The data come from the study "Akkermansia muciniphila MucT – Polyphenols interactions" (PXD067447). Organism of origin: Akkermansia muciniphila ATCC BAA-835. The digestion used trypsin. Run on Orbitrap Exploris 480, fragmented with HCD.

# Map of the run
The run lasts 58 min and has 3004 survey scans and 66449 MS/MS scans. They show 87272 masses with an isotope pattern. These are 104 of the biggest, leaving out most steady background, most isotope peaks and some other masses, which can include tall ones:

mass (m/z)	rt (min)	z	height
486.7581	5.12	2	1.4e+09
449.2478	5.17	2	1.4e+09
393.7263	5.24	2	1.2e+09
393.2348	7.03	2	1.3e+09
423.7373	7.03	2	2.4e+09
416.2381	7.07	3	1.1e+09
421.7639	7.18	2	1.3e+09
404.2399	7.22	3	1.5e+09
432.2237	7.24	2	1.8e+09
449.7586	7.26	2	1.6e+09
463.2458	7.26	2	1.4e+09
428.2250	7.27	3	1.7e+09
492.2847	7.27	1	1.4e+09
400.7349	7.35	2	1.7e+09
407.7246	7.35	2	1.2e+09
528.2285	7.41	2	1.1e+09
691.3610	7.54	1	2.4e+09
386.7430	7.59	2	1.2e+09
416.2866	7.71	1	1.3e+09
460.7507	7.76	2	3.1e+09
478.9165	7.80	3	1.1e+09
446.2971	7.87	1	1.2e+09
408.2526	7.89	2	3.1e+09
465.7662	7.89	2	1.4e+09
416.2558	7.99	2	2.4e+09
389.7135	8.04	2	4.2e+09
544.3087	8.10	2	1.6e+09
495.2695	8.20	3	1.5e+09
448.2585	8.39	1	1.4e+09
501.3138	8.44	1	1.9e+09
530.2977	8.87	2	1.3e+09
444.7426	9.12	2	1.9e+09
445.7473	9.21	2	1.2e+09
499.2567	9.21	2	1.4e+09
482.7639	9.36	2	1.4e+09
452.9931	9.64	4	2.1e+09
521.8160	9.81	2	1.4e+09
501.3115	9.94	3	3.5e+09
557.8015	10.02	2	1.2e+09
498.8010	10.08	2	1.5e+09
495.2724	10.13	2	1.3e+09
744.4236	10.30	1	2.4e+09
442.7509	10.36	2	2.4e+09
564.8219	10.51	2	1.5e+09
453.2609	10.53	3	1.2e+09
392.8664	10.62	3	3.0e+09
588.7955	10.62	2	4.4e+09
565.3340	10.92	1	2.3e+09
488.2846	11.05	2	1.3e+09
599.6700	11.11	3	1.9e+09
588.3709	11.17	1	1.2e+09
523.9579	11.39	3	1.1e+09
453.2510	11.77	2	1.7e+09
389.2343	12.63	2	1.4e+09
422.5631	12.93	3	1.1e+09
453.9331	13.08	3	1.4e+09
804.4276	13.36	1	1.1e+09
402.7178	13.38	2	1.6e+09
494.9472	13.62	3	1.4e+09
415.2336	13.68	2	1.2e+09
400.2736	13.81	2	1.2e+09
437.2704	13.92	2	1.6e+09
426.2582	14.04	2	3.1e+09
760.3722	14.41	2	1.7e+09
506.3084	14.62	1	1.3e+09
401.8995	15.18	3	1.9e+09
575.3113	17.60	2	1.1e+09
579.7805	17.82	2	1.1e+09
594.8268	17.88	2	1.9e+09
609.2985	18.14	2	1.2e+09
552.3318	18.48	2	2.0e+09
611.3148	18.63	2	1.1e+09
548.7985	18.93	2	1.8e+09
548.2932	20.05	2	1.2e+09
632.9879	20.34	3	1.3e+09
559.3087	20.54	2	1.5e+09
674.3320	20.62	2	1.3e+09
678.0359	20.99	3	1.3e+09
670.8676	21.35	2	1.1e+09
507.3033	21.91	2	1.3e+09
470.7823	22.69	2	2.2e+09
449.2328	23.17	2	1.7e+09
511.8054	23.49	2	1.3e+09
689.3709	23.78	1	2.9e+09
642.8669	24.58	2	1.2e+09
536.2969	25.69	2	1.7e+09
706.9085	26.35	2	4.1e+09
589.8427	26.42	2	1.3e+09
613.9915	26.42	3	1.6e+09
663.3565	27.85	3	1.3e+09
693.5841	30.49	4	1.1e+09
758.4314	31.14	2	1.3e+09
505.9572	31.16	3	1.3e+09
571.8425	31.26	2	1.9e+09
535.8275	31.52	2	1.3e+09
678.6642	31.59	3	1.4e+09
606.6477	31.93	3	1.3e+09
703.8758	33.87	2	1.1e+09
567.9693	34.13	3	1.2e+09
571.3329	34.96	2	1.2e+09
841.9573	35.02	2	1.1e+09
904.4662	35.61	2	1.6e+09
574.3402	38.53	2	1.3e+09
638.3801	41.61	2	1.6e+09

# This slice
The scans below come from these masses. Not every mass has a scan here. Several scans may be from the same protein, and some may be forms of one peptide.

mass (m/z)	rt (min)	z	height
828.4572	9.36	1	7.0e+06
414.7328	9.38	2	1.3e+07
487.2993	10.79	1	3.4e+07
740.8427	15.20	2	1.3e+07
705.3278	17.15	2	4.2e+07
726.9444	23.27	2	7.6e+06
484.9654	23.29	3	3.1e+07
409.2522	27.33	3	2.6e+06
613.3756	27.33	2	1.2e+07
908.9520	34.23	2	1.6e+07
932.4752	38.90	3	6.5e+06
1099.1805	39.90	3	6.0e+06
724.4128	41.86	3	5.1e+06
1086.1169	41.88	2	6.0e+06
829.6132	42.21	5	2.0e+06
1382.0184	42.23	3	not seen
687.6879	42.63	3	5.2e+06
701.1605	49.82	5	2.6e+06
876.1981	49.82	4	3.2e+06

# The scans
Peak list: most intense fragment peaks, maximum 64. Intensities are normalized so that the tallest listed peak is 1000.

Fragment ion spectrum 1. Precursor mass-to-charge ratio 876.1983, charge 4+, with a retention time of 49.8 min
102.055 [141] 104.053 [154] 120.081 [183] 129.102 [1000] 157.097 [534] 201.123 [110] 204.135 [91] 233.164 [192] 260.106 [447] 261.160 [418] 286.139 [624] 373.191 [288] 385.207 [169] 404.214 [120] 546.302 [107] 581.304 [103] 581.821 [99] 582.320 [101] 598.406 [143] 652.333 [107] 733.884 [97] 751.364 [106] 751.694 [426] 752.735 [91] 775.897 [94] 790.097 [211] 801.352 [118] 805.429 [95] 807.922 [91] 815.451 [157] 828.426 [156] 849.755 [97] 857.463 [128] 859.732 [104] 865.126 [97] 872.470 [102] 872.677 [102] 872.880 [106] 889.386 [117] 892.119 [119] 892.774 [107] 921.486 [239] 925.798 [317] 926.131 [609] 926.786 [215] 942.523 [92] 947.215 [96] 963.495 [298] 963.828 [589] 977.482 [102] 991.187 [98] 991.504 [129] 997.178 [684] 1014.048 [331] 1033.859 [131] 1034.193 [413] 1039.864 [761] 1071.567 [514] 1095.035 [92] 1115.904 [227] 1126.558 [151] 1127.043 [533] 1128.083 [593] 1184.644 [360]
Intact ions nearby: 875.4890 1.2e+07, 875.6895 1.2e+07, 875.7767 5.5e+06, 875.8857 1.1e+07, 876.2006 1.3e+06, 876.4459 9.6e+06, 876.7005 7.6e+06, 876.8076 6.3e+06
Annotation: imm E 102.06, imm M 104.05, a2 129.10, b2 157.10, y2 204.14, b3 286.14, b4 385.21, y4 404.21, y15+++ 582.32, y14++ 815.45, y23+++ 892.12, y24+++ 925.80, y24+++ isotope 926.13, y25+++ 963.50, y25+++ isotope 963.83, y26+++ 997.18, y27+++ 1039.86, y29+++ 1115.90
Top hit: GVEVQTLTQEEARNAMDTLIARVEEWKAEGK (fairly high, 90%)
Source protein: Pre-heme d1 synthase (Amuc_0791, B2UQ90)

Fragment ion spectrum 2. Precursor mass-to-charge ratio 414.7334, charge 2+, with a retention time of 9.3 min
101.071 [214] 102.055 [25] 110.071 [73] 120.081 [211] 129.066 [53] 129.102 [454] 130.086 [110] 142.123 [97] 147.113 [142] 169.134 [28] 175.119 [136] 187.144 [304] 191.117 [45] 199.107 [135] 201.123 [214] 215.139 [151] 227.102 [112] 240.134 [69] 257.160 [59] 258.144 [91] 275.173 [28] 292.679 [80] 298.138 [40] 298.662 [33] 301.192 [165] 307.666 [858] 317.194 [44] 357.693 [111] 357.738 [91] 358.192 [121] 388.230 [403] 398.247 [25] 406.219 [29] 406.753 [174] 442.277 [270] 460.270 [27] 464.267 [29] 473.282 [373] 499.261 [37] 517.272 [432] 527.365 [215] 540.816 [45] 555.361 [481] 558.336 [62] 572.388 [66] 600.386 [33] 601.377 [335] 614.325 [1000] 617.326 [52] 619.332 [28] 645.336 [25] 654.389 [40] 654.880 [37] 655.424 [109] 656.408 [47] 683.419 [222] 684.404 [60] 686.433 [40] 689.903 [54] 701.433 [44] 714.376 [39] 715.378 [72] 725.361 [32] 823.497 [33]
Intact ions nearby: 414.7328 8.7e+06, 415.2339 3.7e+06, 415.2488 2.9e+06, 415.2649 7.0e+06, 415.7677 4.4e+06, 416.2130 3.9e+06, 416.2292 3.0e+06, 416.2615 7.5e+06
Annotation: imm E 102.06, y1 175.12, a2 187.14, b2 215.14, int(PEA) 298.14, y6-H2O++ 298.66, y6++ 307.67, y3 317.19, y7++ 358.19, y4 388.23, prec-NH3++ 406.22, y5-H2O 499.26, y5 517.27, y6 614.33, y7 715.38
Top hit: ITPEAAAR (high, 99%)
Source protein: Pre-heme d1 synthase (Amuc_0791, B2UQ90)

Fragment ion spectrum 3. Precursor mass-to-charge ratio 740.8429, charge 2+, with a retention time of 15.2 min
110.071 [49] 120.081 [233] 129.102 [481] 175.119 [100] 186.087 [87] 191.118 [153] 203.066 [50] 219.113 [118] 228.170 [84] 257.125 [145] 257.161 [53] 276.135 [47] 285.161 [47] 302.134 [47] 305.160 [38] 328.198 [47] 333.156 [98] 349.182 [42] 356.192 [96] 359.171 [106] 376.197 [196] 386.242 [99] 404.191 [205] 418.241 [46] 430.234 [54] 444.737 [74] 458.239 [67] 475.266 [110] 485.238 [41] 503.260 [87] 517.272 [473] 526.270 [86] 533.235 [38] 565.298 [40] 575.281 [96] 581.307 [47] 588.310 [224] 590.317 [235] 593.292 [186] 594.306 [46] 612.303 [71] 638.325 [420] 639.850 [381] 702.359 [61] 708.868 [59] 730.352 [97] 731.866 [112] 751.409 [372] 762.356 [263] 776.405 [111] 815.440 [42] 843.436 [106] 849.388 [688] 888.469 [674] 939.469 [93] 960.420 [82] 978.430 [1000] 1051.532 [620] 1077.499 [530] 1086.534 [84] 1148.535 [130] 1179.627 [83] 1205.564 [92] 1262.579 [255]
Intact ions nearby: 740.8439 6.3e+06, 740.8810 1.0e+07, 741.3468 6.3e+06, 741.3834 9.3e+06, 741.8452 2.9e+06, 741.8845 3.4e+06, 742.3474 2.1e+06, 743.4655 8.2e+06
Annotation: imm F 120.08, y1 175.12, int(AGG) 186.09, a2 191.12, b2 219.11, int(AGGA) 257.13, b3 276.14, a4 305.16, b4 333.16, y3 349.18, a5 376.20, b5 404.19, a6 475.27, b6 503.26, y5 517.27, y6 588.31, y7 762.36, y8 849.39, y9-H2O 960.42, y9 978.43, y10 1077.50, y11 1148.54, y12 1205.56, y13 1262.58
Top hit: FAGGAVESC[Propionamide]APASSR (fairly high, 90%)
Source protein: Pre-heme d1 synthase (Amuc_0791, B2UQ90)

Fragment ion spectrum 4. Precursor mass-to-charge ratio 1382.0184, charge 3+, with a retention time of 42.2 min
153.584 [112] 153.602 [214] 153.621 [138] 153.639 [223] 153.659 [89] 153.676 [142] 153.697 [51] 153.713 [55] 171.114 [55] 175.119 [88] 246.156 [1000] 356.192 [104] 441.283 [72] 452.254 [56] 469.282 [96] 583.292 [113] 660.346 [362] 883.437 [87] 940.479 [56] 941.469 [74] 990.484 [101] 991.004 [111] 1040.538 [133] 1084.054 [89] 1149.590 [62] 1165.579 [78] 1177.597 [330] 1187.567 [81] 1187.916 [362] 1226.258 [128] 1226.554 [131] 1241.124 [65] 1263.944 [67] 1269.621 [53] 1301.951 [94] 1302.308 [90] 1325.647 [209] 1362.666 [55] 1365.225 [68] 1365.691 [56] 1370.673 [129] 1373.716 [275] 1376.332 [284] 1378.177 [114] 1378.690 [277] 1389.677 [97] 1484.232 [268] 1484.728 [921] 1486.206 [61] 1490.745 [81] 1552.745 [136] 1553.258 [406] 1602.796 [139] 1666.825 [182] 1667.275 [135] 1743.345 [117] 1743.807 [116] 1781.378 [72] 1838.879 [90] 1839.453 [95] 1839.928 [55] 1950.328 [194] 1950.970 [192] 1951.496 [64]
Annotation: b2 171.11, y1 175.12, y2 246.16, b4 356.19, a5 441.28, b5-NH3 452.25, b5 469.28, y9++ 583.29, y5 660.35, y15++ 883.44, b10 941.47, b11 1040.54, y9 1165.58, b12 1177.60, prec-NH3+++ 1376.33, y23++ 1378.18, y23++ isotope 1378.69, b14 1389.68, y25++ 1484.23, y25++ isotope 1484.73, y26++ 1552.75, y26++ isotope 1553.26
Top hit: GIANIDTQGAVHPDQFWQSVTLGNVKSDRFSDLWDAR (fairly high, 90%)
Source protein: Pre-heme d1 synthase (Amuc_0791, B2UQ90)

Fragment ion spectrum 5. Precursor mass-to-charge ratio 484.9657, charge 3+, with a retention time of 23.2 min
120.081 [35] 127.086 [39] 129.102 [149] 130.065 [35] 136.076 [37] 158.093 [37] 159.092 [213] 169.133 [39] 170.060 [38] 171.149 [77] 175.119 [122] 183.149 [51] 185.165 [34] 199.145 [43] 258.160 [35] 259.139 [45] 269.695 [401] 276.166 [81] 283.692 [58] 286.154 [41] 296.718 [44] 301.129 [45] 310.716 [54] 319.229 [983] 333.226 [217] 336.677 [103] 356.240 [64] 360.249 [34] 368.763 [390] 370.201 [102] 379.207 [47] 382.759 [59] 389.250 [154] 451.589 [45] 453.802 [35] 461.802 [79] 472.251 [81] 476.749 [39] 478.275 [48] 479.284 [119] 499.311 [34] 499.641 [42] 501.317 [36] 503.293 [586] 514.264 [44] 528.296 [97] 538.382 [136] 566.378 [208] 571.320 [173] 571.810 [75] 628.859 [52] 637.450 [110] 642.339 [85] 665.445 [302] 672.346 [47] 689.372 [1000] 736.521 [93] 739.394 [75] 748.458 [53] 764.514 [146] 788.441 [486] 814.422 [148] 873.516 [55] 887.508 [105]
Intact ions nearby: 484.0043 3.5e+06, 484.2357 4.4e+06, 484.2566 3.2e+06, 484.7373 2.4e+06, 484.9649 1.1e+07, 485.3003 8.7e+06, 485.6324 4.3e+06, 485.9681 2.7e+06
Annotation: y1-NH3 158.09, imm W 159.09, int(VV-CO) 171.15, y1 175.12, int(VV) 199.15, int(VW-CO) 258.16, y2-NH3 259.14, y2 276.17, b5++ 283.69, int(VW) 286.15, int(WN) 301.13, b6++ 333.23, y5-NH3++ 336.68, b3 356.24, b7++ 382.76, y3 389.25, prec-NH3+++ 479.28, y4 503.29, a5 538.38, b5 566.38, a6 637.45, b6 665.45, y5-NH3 672.35, y5 689.37, a7 736.52, b7 764.51, y6 788.44, y7 887.51
Top hit: ARKPIVVWNITR (high, 99%)
Source protein: Pre-heme d1 synthase (Amuc_0791, B2UQ90)

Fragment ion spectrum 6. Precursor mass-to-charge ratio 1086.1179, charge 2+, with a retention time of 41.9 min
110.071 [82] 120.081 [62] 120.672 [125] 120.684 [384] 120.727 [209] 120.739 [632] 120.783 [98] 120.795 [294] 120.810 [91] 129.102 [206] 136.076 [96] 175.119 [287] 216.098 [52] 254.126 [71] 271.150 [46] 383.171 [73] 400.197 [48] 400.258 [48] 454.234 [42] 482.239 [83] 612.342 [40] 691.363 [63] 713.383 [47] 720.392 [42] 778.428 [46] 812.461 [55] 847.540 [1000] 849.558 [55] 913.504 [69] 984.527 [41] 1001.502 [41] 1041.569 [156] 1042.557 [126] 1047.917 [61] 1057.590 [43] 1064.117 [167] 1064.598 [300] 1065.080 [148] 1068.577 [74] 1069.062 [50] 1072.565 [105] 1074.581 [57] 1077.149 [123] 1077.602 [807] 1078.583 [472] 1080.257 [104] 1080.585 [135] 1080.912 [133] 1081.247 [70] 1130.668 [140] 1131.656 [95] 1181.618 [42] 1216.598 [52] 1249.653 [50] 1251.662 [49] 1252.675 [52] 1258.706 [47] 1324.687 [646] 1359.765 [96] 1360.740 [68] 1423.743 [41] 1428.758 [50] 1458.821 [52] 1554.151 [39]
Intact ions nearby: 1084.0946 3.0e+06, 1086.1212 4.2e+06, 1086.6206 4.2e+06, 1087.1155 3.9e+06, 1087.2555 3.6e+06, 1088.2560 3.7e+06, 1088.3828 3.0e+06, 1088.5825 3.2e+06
Annotation: imm Y 136.08, y1 175.12, b2-NH3 254.13, b2 271.15, b3-NH3 383.17, b3 400.20, b4-NH3 482.24, b5 612.34, b13++ 691.36, b6 713.38, b7 812.46, y7 847.54, b8 913.50, b9 1041.57, prec-NH3++ 1077.60, y10 1130.67, y11 1258.71, b12 1324.69, y12 1359.77, y13 1458.82
Top hit: NREVLTVTQPADGIYLLLR (high, 99%)
Source protein: Pre-heme d1 synthase (Amuc_0791, B2UQ90)

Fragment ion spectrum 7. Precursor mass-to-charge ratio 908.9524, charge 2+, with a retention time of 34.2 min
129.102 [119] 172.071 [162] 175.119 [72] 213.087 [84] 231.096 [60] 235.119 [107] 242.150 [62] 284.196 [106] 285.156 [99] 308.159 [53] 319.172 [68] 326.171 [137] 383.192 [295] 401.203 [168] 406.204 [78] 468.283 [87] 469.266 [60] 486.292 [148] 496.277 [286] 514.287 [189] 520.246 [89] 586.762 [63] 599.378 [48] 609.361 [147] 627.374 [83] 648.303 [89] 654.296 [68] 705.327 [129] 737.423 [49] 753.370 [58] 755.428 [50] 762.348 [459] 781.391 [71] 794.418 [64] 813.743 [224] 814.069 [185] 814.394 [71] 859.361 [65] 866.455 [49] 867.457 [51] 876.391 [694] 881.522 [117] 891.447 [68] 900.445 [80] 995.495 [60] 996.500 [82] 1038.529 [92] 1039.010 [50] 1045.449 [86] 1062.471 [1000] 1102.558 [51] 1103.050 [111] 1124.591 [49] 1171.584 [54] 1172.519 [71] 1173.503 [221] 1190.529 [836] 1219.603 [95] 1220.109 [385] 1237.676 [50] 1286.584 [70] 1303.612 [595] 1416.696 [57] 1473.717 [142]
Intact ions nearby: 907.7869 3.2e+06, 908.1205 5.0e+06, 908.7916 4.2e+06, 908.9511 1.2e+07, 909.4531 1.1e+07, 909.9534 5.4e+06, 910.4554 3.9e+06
Annotation: y1 175.12, b2-H2O 213.09, b2 231.10, int(LQ) 242.15, int(LGL) 284.20, y3 319.17, b3-H2O 326.17, b4-H2O 383.19, b4 401.20, y4 406.20, a5 486.29, b5-H2O 496.28, b5 514.29, y5 520.25, y12-H2O++ 586.76, a6 599.38, b6-H2O 609.36, b6 627.37, y7 648.30, y8 705.33, b7-H2O 737.42, b7 755.43, y9 762.35, y10-NH3 859.36, y10 876.39, prec-NH3++ 900.45, b9-NH3 1038.53, y11-NH3 1045.45, y11 1062.47, y12-H2O 1172.52, y12-NH3 1173.50, y12 1190.53, y13-NH3 1286.58, y13 1303.61, y14 1416.70, y15 1473.72
Top hit: ETLGLLQWNGGGANSSGR (high, 99%)
Source protein: Pre-heme d1 synthase (Amuc_0791, B2UQ90)
Probably mixed in: NGIPHEGMYTKQELKELVAYCAAR [z=3] - b2 172.07, b3 285.16, y7 753.37, y8 866.46, y9 995.50

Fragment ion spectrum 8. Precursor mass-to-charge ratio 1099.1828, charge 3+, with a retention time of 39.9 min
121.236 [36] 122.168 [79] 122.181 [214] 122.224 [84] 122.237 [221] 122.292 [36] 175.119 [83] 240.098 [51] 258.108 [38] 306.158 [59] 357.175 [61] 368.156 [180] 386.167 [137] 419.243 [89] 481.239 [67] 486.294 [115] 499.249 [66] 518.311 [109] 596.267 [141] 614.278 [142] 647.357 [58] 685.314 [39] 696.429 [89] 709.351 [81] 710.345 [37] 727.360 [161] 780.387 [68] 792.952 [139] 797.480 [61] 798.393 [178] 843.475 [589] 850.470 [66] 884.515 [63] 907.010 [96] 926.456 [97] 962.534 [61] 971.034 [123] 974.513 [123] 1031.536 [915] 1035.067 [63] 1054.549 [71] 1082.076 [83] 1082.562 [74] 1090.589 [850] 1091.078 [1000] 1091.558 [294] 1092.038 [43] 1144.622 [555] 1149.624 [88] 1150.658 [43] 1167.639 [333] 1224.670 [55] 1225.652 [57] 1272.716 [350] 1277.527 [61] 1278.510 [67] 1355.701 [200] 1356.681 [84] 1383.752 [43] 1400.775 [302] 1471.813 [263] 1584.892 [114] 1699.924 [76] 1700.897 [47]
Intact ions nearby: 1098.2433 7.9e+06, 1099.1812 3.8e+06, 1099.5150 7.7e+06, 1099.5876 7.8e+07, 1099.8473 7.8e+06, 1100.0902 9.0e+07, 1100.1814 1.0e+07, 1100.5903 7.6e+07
Annotation: y4 486.29, y6 696.43, y7 797.48, y8 884.52, b12 1277.53
Top hit: AAFANGHWYGSDPGCYLTEEEISTPLPEIK (low, 60%) or anything else (low, 40%)
Source protein: Pre-heme d1 synthase (Amuc_0791, B2UQ90), if the peptide is right
Probably mixed in: EQQLDLAQKIGMPVEVIMR [z=2] - y1 175.12, b2 258.11, y2 306.16, b3 386.17, y3 419.24, y4 518.31, b5 614.28, y5 647.36, b6 727.36, y7 843.48, b8 926.46, y8 974.51, y9 1031.54, b9 1054.55, y10 1144.62, b10 1167.64, b11 1224.67, y11 1272.72, b12 1355.70, y12 1400.78, y13 1471.81, y14 1584.89, y15 1699.92

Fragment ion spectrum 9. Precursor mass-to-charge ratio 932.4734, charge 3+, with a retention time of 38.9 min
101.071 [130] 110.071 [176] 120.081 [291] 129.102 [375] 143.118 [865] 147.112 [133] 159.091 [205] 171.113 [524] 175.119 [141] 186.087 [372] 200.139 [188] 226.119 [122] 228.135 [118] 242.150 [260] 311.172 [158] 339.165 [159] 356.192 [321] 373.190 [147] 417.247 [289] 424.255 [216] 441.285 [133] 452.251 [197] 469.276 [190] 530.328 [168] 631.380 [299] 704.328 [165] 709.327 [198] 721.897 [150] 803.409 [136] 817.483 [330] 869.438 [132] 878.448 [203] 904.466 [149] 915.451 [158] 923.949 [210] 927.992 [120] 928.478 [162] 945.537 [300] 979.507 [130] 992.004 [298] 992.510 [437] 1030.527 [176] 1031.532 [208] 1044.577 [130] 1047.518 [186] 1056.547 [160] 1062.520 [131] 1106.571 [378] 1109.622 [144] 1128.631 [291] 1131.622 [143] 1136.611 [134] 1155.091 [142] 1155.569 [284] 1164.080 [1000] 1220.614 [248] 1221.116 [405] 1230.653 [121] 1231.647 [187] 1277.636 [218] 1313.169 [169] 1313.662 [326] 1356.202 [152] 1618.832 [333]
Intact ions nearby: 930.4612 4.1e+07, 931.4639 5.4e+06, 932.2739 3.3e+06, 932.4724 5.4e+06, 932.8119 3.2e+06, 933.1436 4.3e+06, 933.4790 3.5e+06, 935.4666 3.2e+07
Against scan 4, the neutral mass is about 1348.63 Da lighter. Recurring here: that scan's b2, b4 and b5. Shifted by that mass, divided by the ion's charge: that scan's y26++ to 878.45 (y15++ here).
Annotation: imm Q 101.07, imm H 110.07, imm F 120.08, y1-H2O 129.10, a2 143.12, y1 147.11, imm W 159.09, b2 171.11, int(AN) 186.09, int(NI-CO) 200.14, int(NI) 228.14, b3 242.15, b4-NH3 339.17, b4 356.19, y4 417.25, a5 441.29, b5-NH3 452.25, b5 469.28, y5 530.33, y6 631.38, y8 817.48, y15-H2O++ 869.44, y15++ 878.45, y16++ 927.99, y9 945.54, y18++ 992.00, y18++ isotope 992.51, y19-NH3++ 1047.52, y20++ 1106.57, y10 1131.62, y21-H2O++ 1155.09, y21-NH3++ 1155.57, y21++ 1164.08, y22++ 1220.61, y22++ isotope 1221.12, y23++ 1277.64, y24++ 1313.17, y24++ isotope 1313.66, y14 1618.83
Top hit: GIANIDTQGAVHPDQFWQSVTLGNVK (high, 99%)
Source protein: Pre-heme d1 synthase (Amuc_0791, B2UQ90)

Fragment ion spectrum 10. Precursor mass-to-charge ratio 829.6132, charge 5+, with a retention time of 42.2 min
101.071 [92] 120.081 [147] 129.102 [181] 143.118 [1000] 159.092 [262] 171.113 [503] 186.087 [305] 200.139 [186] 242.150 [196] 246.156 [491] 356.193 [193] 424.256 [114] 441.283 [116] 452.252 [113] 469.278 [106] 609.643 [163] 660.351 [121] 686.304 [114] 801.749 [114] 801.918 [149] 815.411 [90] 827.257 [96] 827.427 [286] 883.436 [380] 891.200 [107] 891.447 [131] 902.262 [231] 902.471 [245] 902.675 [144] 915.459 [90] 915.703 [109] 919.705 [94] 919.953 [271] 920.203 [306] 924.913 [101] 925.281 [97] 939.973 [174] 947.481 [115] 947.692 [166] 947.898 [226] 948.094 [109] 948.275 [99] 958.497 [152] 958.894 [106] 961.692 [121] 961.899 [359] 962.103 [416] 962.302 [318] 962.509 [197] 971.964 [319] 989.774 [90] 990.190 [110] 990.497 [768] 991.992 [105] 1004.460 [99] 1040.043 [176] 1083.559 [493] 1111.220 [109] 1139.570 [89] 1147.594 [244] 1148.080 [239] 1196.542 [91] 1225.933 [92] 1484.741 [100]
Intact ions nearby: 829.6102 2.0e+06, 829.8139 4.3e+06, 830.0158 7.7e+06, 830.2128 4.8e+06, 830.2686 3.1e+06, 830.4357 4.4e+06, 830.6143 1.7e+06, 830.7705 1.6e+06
The same neutral mass as scan 4, at another charge and at about the same time. Recurring here: scan 4's b2, b4, b5, y2, y5 and y15++.
Annotation: imm Q 101.07, imm F 120.08, a2 143.12, imm W 159.09, b2 171.11, int(AN) 186.09, b3 242.15, y2 246.16, b4 356.19, a5 441.28, b5-NH3 452.25, b5 469.28, y5 660.35, y21+++ 827.43, y15++ 883.44, y16++ 939.97, y17++ 990.50, y18++ 1040.04, y19++ 1083.56, y29+++ 1111.22, y20++ 1147.59, y32+++ 1225.93
Top hit: GIANIDTQGAVHPDQFWQSVTLGNVKSDRFSDLWDAR (fairly high, 90%)
Source protein: Pre-heme d1 synthase (Amuc_0791, B2UQ90)

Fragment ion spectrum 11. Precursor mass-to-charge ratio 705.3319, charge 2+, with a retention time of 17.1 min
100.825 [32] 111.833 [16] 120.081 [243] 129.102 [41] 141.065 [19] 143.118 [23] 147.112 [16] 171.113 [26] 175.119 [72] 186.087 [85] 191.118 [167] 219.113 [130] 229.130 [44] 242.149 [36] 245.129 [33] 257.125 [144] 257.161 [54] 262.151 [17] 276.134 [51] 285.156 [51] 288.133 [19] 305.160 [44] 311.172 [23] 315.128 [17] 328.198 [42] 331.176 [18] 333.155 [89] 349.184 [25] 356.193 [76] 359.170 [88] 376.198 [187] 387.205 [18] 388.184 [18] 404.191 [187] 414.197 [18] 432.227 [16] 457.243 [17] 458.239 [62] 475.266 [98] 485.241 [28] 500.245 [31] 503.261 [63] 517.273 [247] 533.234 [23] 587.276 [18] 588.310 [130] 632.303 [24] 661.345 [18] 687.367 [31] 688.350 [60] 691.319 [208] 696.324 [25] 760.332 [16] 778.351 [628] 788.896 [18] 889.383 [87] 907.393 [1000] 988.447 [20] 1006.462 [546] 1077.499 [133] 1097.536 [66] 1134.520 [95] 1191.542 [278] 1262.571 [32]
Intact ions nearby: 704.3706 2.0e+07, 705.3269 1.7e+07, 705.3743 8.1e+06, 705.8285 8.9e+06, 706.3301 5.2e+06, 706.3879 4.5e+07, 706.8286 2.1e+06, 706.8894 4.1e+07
Compared with scan 3, this peptide measures about 71.02 Da lighter. The peaks in common include scan 3's b3, b4, b5, b6, y1, y3, y5 and y6. Shifted by that mass: that scan's y7 to 691.32, y8 to 778.35, y9 to 907.39, y10 to 1006.46, y11 to 1077.50.
Annotation: imm F 120.08, int(AV-CO) 143.12, int(AV) 171.11, y1 175.12, int(AGG) 186.09, a2 191.12, b2 219.11, int(AGGA) 257.13, y2 262.15, b3 276.13, int(GGAV) 285.16, a4 305.16, y3-H2O 331.18, b4 333.16, y3 349.18, a5 376.20, b5 404.19, a6 475.27, y5-NH3 500.25, b6 503.26, y5 517.27, y6 588.31, b7 632.30, y7 691.32, prec-H2O++ 696.32, y8 778.35, y9-H2O 889.38, y9 907.39, y10-H2O 988.45, y10 1006.46, y11 1077.50, y12 1134.52, y13 1191.54, y14 1262.57
Top hit: FAGGAVESCAPASSR (high, 99%)
Source protein: Pre-heme d1 synthase (Amuc_0791, B2UQ90)

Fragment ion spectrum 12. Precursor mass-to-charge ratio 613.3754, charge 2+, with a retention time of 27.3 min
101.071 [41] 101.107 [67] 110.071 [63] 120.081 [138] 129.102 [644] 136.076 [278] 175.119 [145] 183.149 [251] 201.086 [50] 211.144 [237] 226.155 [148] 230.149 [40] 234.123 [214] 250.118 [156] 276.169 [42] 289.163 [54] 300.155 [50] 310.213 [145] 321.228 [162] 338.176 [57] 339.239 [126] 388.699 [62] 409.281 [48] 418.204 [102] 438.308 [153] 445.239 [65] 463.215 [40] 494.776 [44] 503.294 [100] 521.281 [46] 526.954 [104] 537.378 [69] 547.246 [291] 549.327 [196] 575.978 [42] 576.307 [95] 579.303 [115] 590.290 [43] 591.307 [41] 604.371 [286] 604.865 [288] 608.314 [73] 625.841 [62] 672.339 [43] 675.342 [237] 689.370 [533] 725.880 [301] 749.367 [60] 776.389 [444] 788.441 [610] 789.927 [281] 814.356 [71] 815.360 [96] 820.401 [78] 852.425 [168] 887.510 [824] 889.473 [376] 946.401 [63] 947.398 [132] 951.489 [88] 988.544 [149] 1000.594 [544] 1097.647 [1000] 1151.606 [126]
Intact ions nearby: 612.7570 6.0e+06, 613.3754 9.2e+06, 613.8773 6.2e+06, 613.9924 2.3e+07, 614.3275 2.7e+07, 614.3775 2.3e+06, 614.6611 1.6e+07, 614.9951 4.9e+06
Relative to scan 5, this peptide measures about 227.14 Da lighter. The peaks in common include scan 5's y1, y2, y4, y5, y6 and y7. Shifted by that mass: scan 5's b5 to 339.24 (b3 here), b6 to 438.31 (b4 here), b7 to 537.38 (b5 here).
Annotation: a1 101.11, y1 175.12, int(PI-CO) 183.15, int(PI) 211.14, b2 226.16, y2 276.17, int(PIV) 310.21, b3-H2O 321.23, b3 339.24, int(PIVV) 409.28, b4 438.31, y4 503.29, b5 537.38, y9++ 549.33, prec-H2O++ 604.37, prec-NH3++ 604.87, y5 689.37, y6 788.44, y7 887.51, y8 1000.59, y9 1097.65
Top hit: KPIVVWNITR (high, 99%)
Source protein: Pre-heme d1 synthase (Amuc_0791, B2UQ90)
Probably mixed in: NFKAEVYVLTKEEGGR [z=3] - y3 289.16, y4 418.20, y5 547.25, b5 590.29, y6 675.34, y7 776.39, b7 852.43, y8 889.47, b8 951.49, y9 988.54, y10 1151.61

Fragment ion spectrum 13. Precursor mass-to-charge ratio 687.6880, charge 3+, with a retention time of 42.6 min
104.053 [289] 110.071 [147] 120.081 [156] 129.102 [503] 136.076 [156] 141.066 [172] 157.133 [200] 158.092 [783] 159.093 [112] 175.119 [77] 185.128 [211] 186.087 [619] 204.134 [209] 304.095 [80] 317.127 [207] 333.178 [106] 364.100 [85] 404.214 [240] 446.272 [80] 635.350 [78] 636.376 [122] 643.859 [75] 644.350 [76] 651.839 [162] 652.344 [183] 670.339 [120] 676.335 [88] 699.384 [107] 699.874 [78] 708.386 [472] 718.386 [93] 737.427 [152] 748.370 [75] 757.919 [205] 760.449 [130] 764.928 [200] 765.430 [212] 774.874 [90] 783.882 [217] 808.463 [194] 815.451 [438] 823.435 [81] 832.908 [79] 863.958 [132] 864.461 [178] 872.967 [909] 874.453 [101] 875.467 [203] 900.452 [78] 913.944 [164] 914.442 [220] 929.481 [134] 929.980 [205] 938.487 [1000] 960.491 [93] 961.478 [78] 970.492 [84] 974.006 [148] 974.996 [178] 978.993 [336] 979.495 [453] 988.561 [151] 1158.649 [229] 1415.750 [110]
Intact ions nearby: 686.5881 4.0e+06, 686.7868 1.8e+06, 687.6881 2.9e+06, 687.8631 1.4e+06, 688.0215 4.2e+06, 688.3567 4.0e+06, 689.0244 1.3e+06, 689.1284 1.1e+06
Relative to scan 1, the neutral mass is about 1440.72 Da lighter. The peaks in common include that scan's y2, y4 and y14++.
Annotation: imm M 104.05, y1-H2O 129.10, a2 158.09, imm W 159.09, b2 186.09, y2 204.13, b3 317.13, y3 333.18, y4 404.21, y11++ 651.84, y11++ isotope 652.34, y12-H2O++ 699.38, y12-NH3++ 699.87, y12++ 708.39, y6 718.39, y13++ 764.93, y13++ isotope 765.43, y14++ 815.45, y15-H2O++ 863.96, y15-H2O++ isotope 864.46, y15++ 872.97, y16-H2O++ 929.48, y16-NH3++ 929.98, y16++ 938.49, y17++ 974.01
Top hit: NAMDTLIARVEEWKAEGK (high, 99%)
Source protein: Pre-heme d1 synthase (Amuc_0791, B2UQ90)
Probably mixed in: IACEMVEQGLIDWKTAVR [z=3] - y1 175.12, b2 185.13, y4 446.27, y6 760.45, y7 875.47, y8 988.56

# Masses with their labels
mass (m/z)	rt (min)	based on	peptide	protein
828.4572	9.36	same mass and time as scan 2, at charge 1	ITPEAAAR	Pre-heme d1 synthase (B2UQ90)
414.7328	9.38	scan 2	ITPEAAAR	Pre-heme d1 synthase (B2UQ90)
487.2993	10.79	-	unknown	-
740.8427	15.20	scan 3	FAGGAVESC[Propionamide]APASSR	Pre-heme d1 synthase (B2UQ90)
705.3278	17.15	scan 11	FAGGAVESCAPASSR	Pre-heme d1 synthase (B2UQ90)
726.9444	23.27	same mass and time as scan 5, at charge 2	ARKPIVVWNITR	Pre-heme d1 synthase (B2UQ90)
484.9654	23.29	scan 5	ARKPIVVWNITR	Pre-heme d1 synthase (B2UQ90)
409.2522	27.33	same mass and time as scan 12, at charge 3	KPIVVWNITR	Pre-heme d1 synthase (B2UQ90)
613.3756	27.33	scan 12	KPIVVWNITR	Pre-heme d1 synthase (B2UQ90)
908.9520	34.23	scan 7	ETLGLLQWNGGGANSSGR	Pre-heme d1 synthase (B2UQ90)
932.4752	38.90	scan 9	GIANIDTQGAVHPDQFWQSVTLGNVK	Pre-heme d1 synthase (B2UQ90)
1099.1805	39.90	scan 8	AAFANGHWYGSDPGCYLTEEEISTPLPEIK (uncertain)	Pre-heme d1 synthase (B2UQ90), if the peptide is right
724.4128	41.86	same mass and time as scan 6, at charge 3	NREVLTVTQPADGIYLLLR	Pre-heme d1 synthase (B2UQ90)
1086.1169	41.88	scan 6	NREVLTVTQPADGIYLLLR	Pre-heme d1 synthase (B2UQ90)
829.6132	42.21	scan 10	GIANIDTQGAVHPDQFWQSVTLGNVKSDRFSDLWDAR	Pre-heme d1 synthase (B2UQ90)
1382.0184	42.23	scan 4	GIANIDTQGAVHPDQFWQSVTLGNVKSDRFSDLWDAR	Pre-heme d1 synthase (B2UQ90)
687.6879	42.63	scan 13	NAMDTLIARVEEWKAEGK	Pre-heme d1 synthase (B2UQ90)
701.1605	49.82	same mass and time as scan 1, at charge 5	GVEVQTLTQEEARNAMDTLIARVEEWKAEGK	Pre-heme d1 synthase (B2UQ90)
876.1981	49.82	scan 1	GVEVQTLTQEEARNAMDTLIARVEEWKAEGK	Pre-heme d1 synthase (B2UQ90)

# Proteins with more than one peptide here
- Scans 1, 2, 3, 4, 5, 6, 7, 9, 10, 11, 12 and 13: 10 peptides of Pre-heme d1 synthase (Amuc_0791, B2UQ90). These scans cover residues 29-55, 133-140, 227-276 and 287-341 of its 415 residues. Scan 8 may belong here too.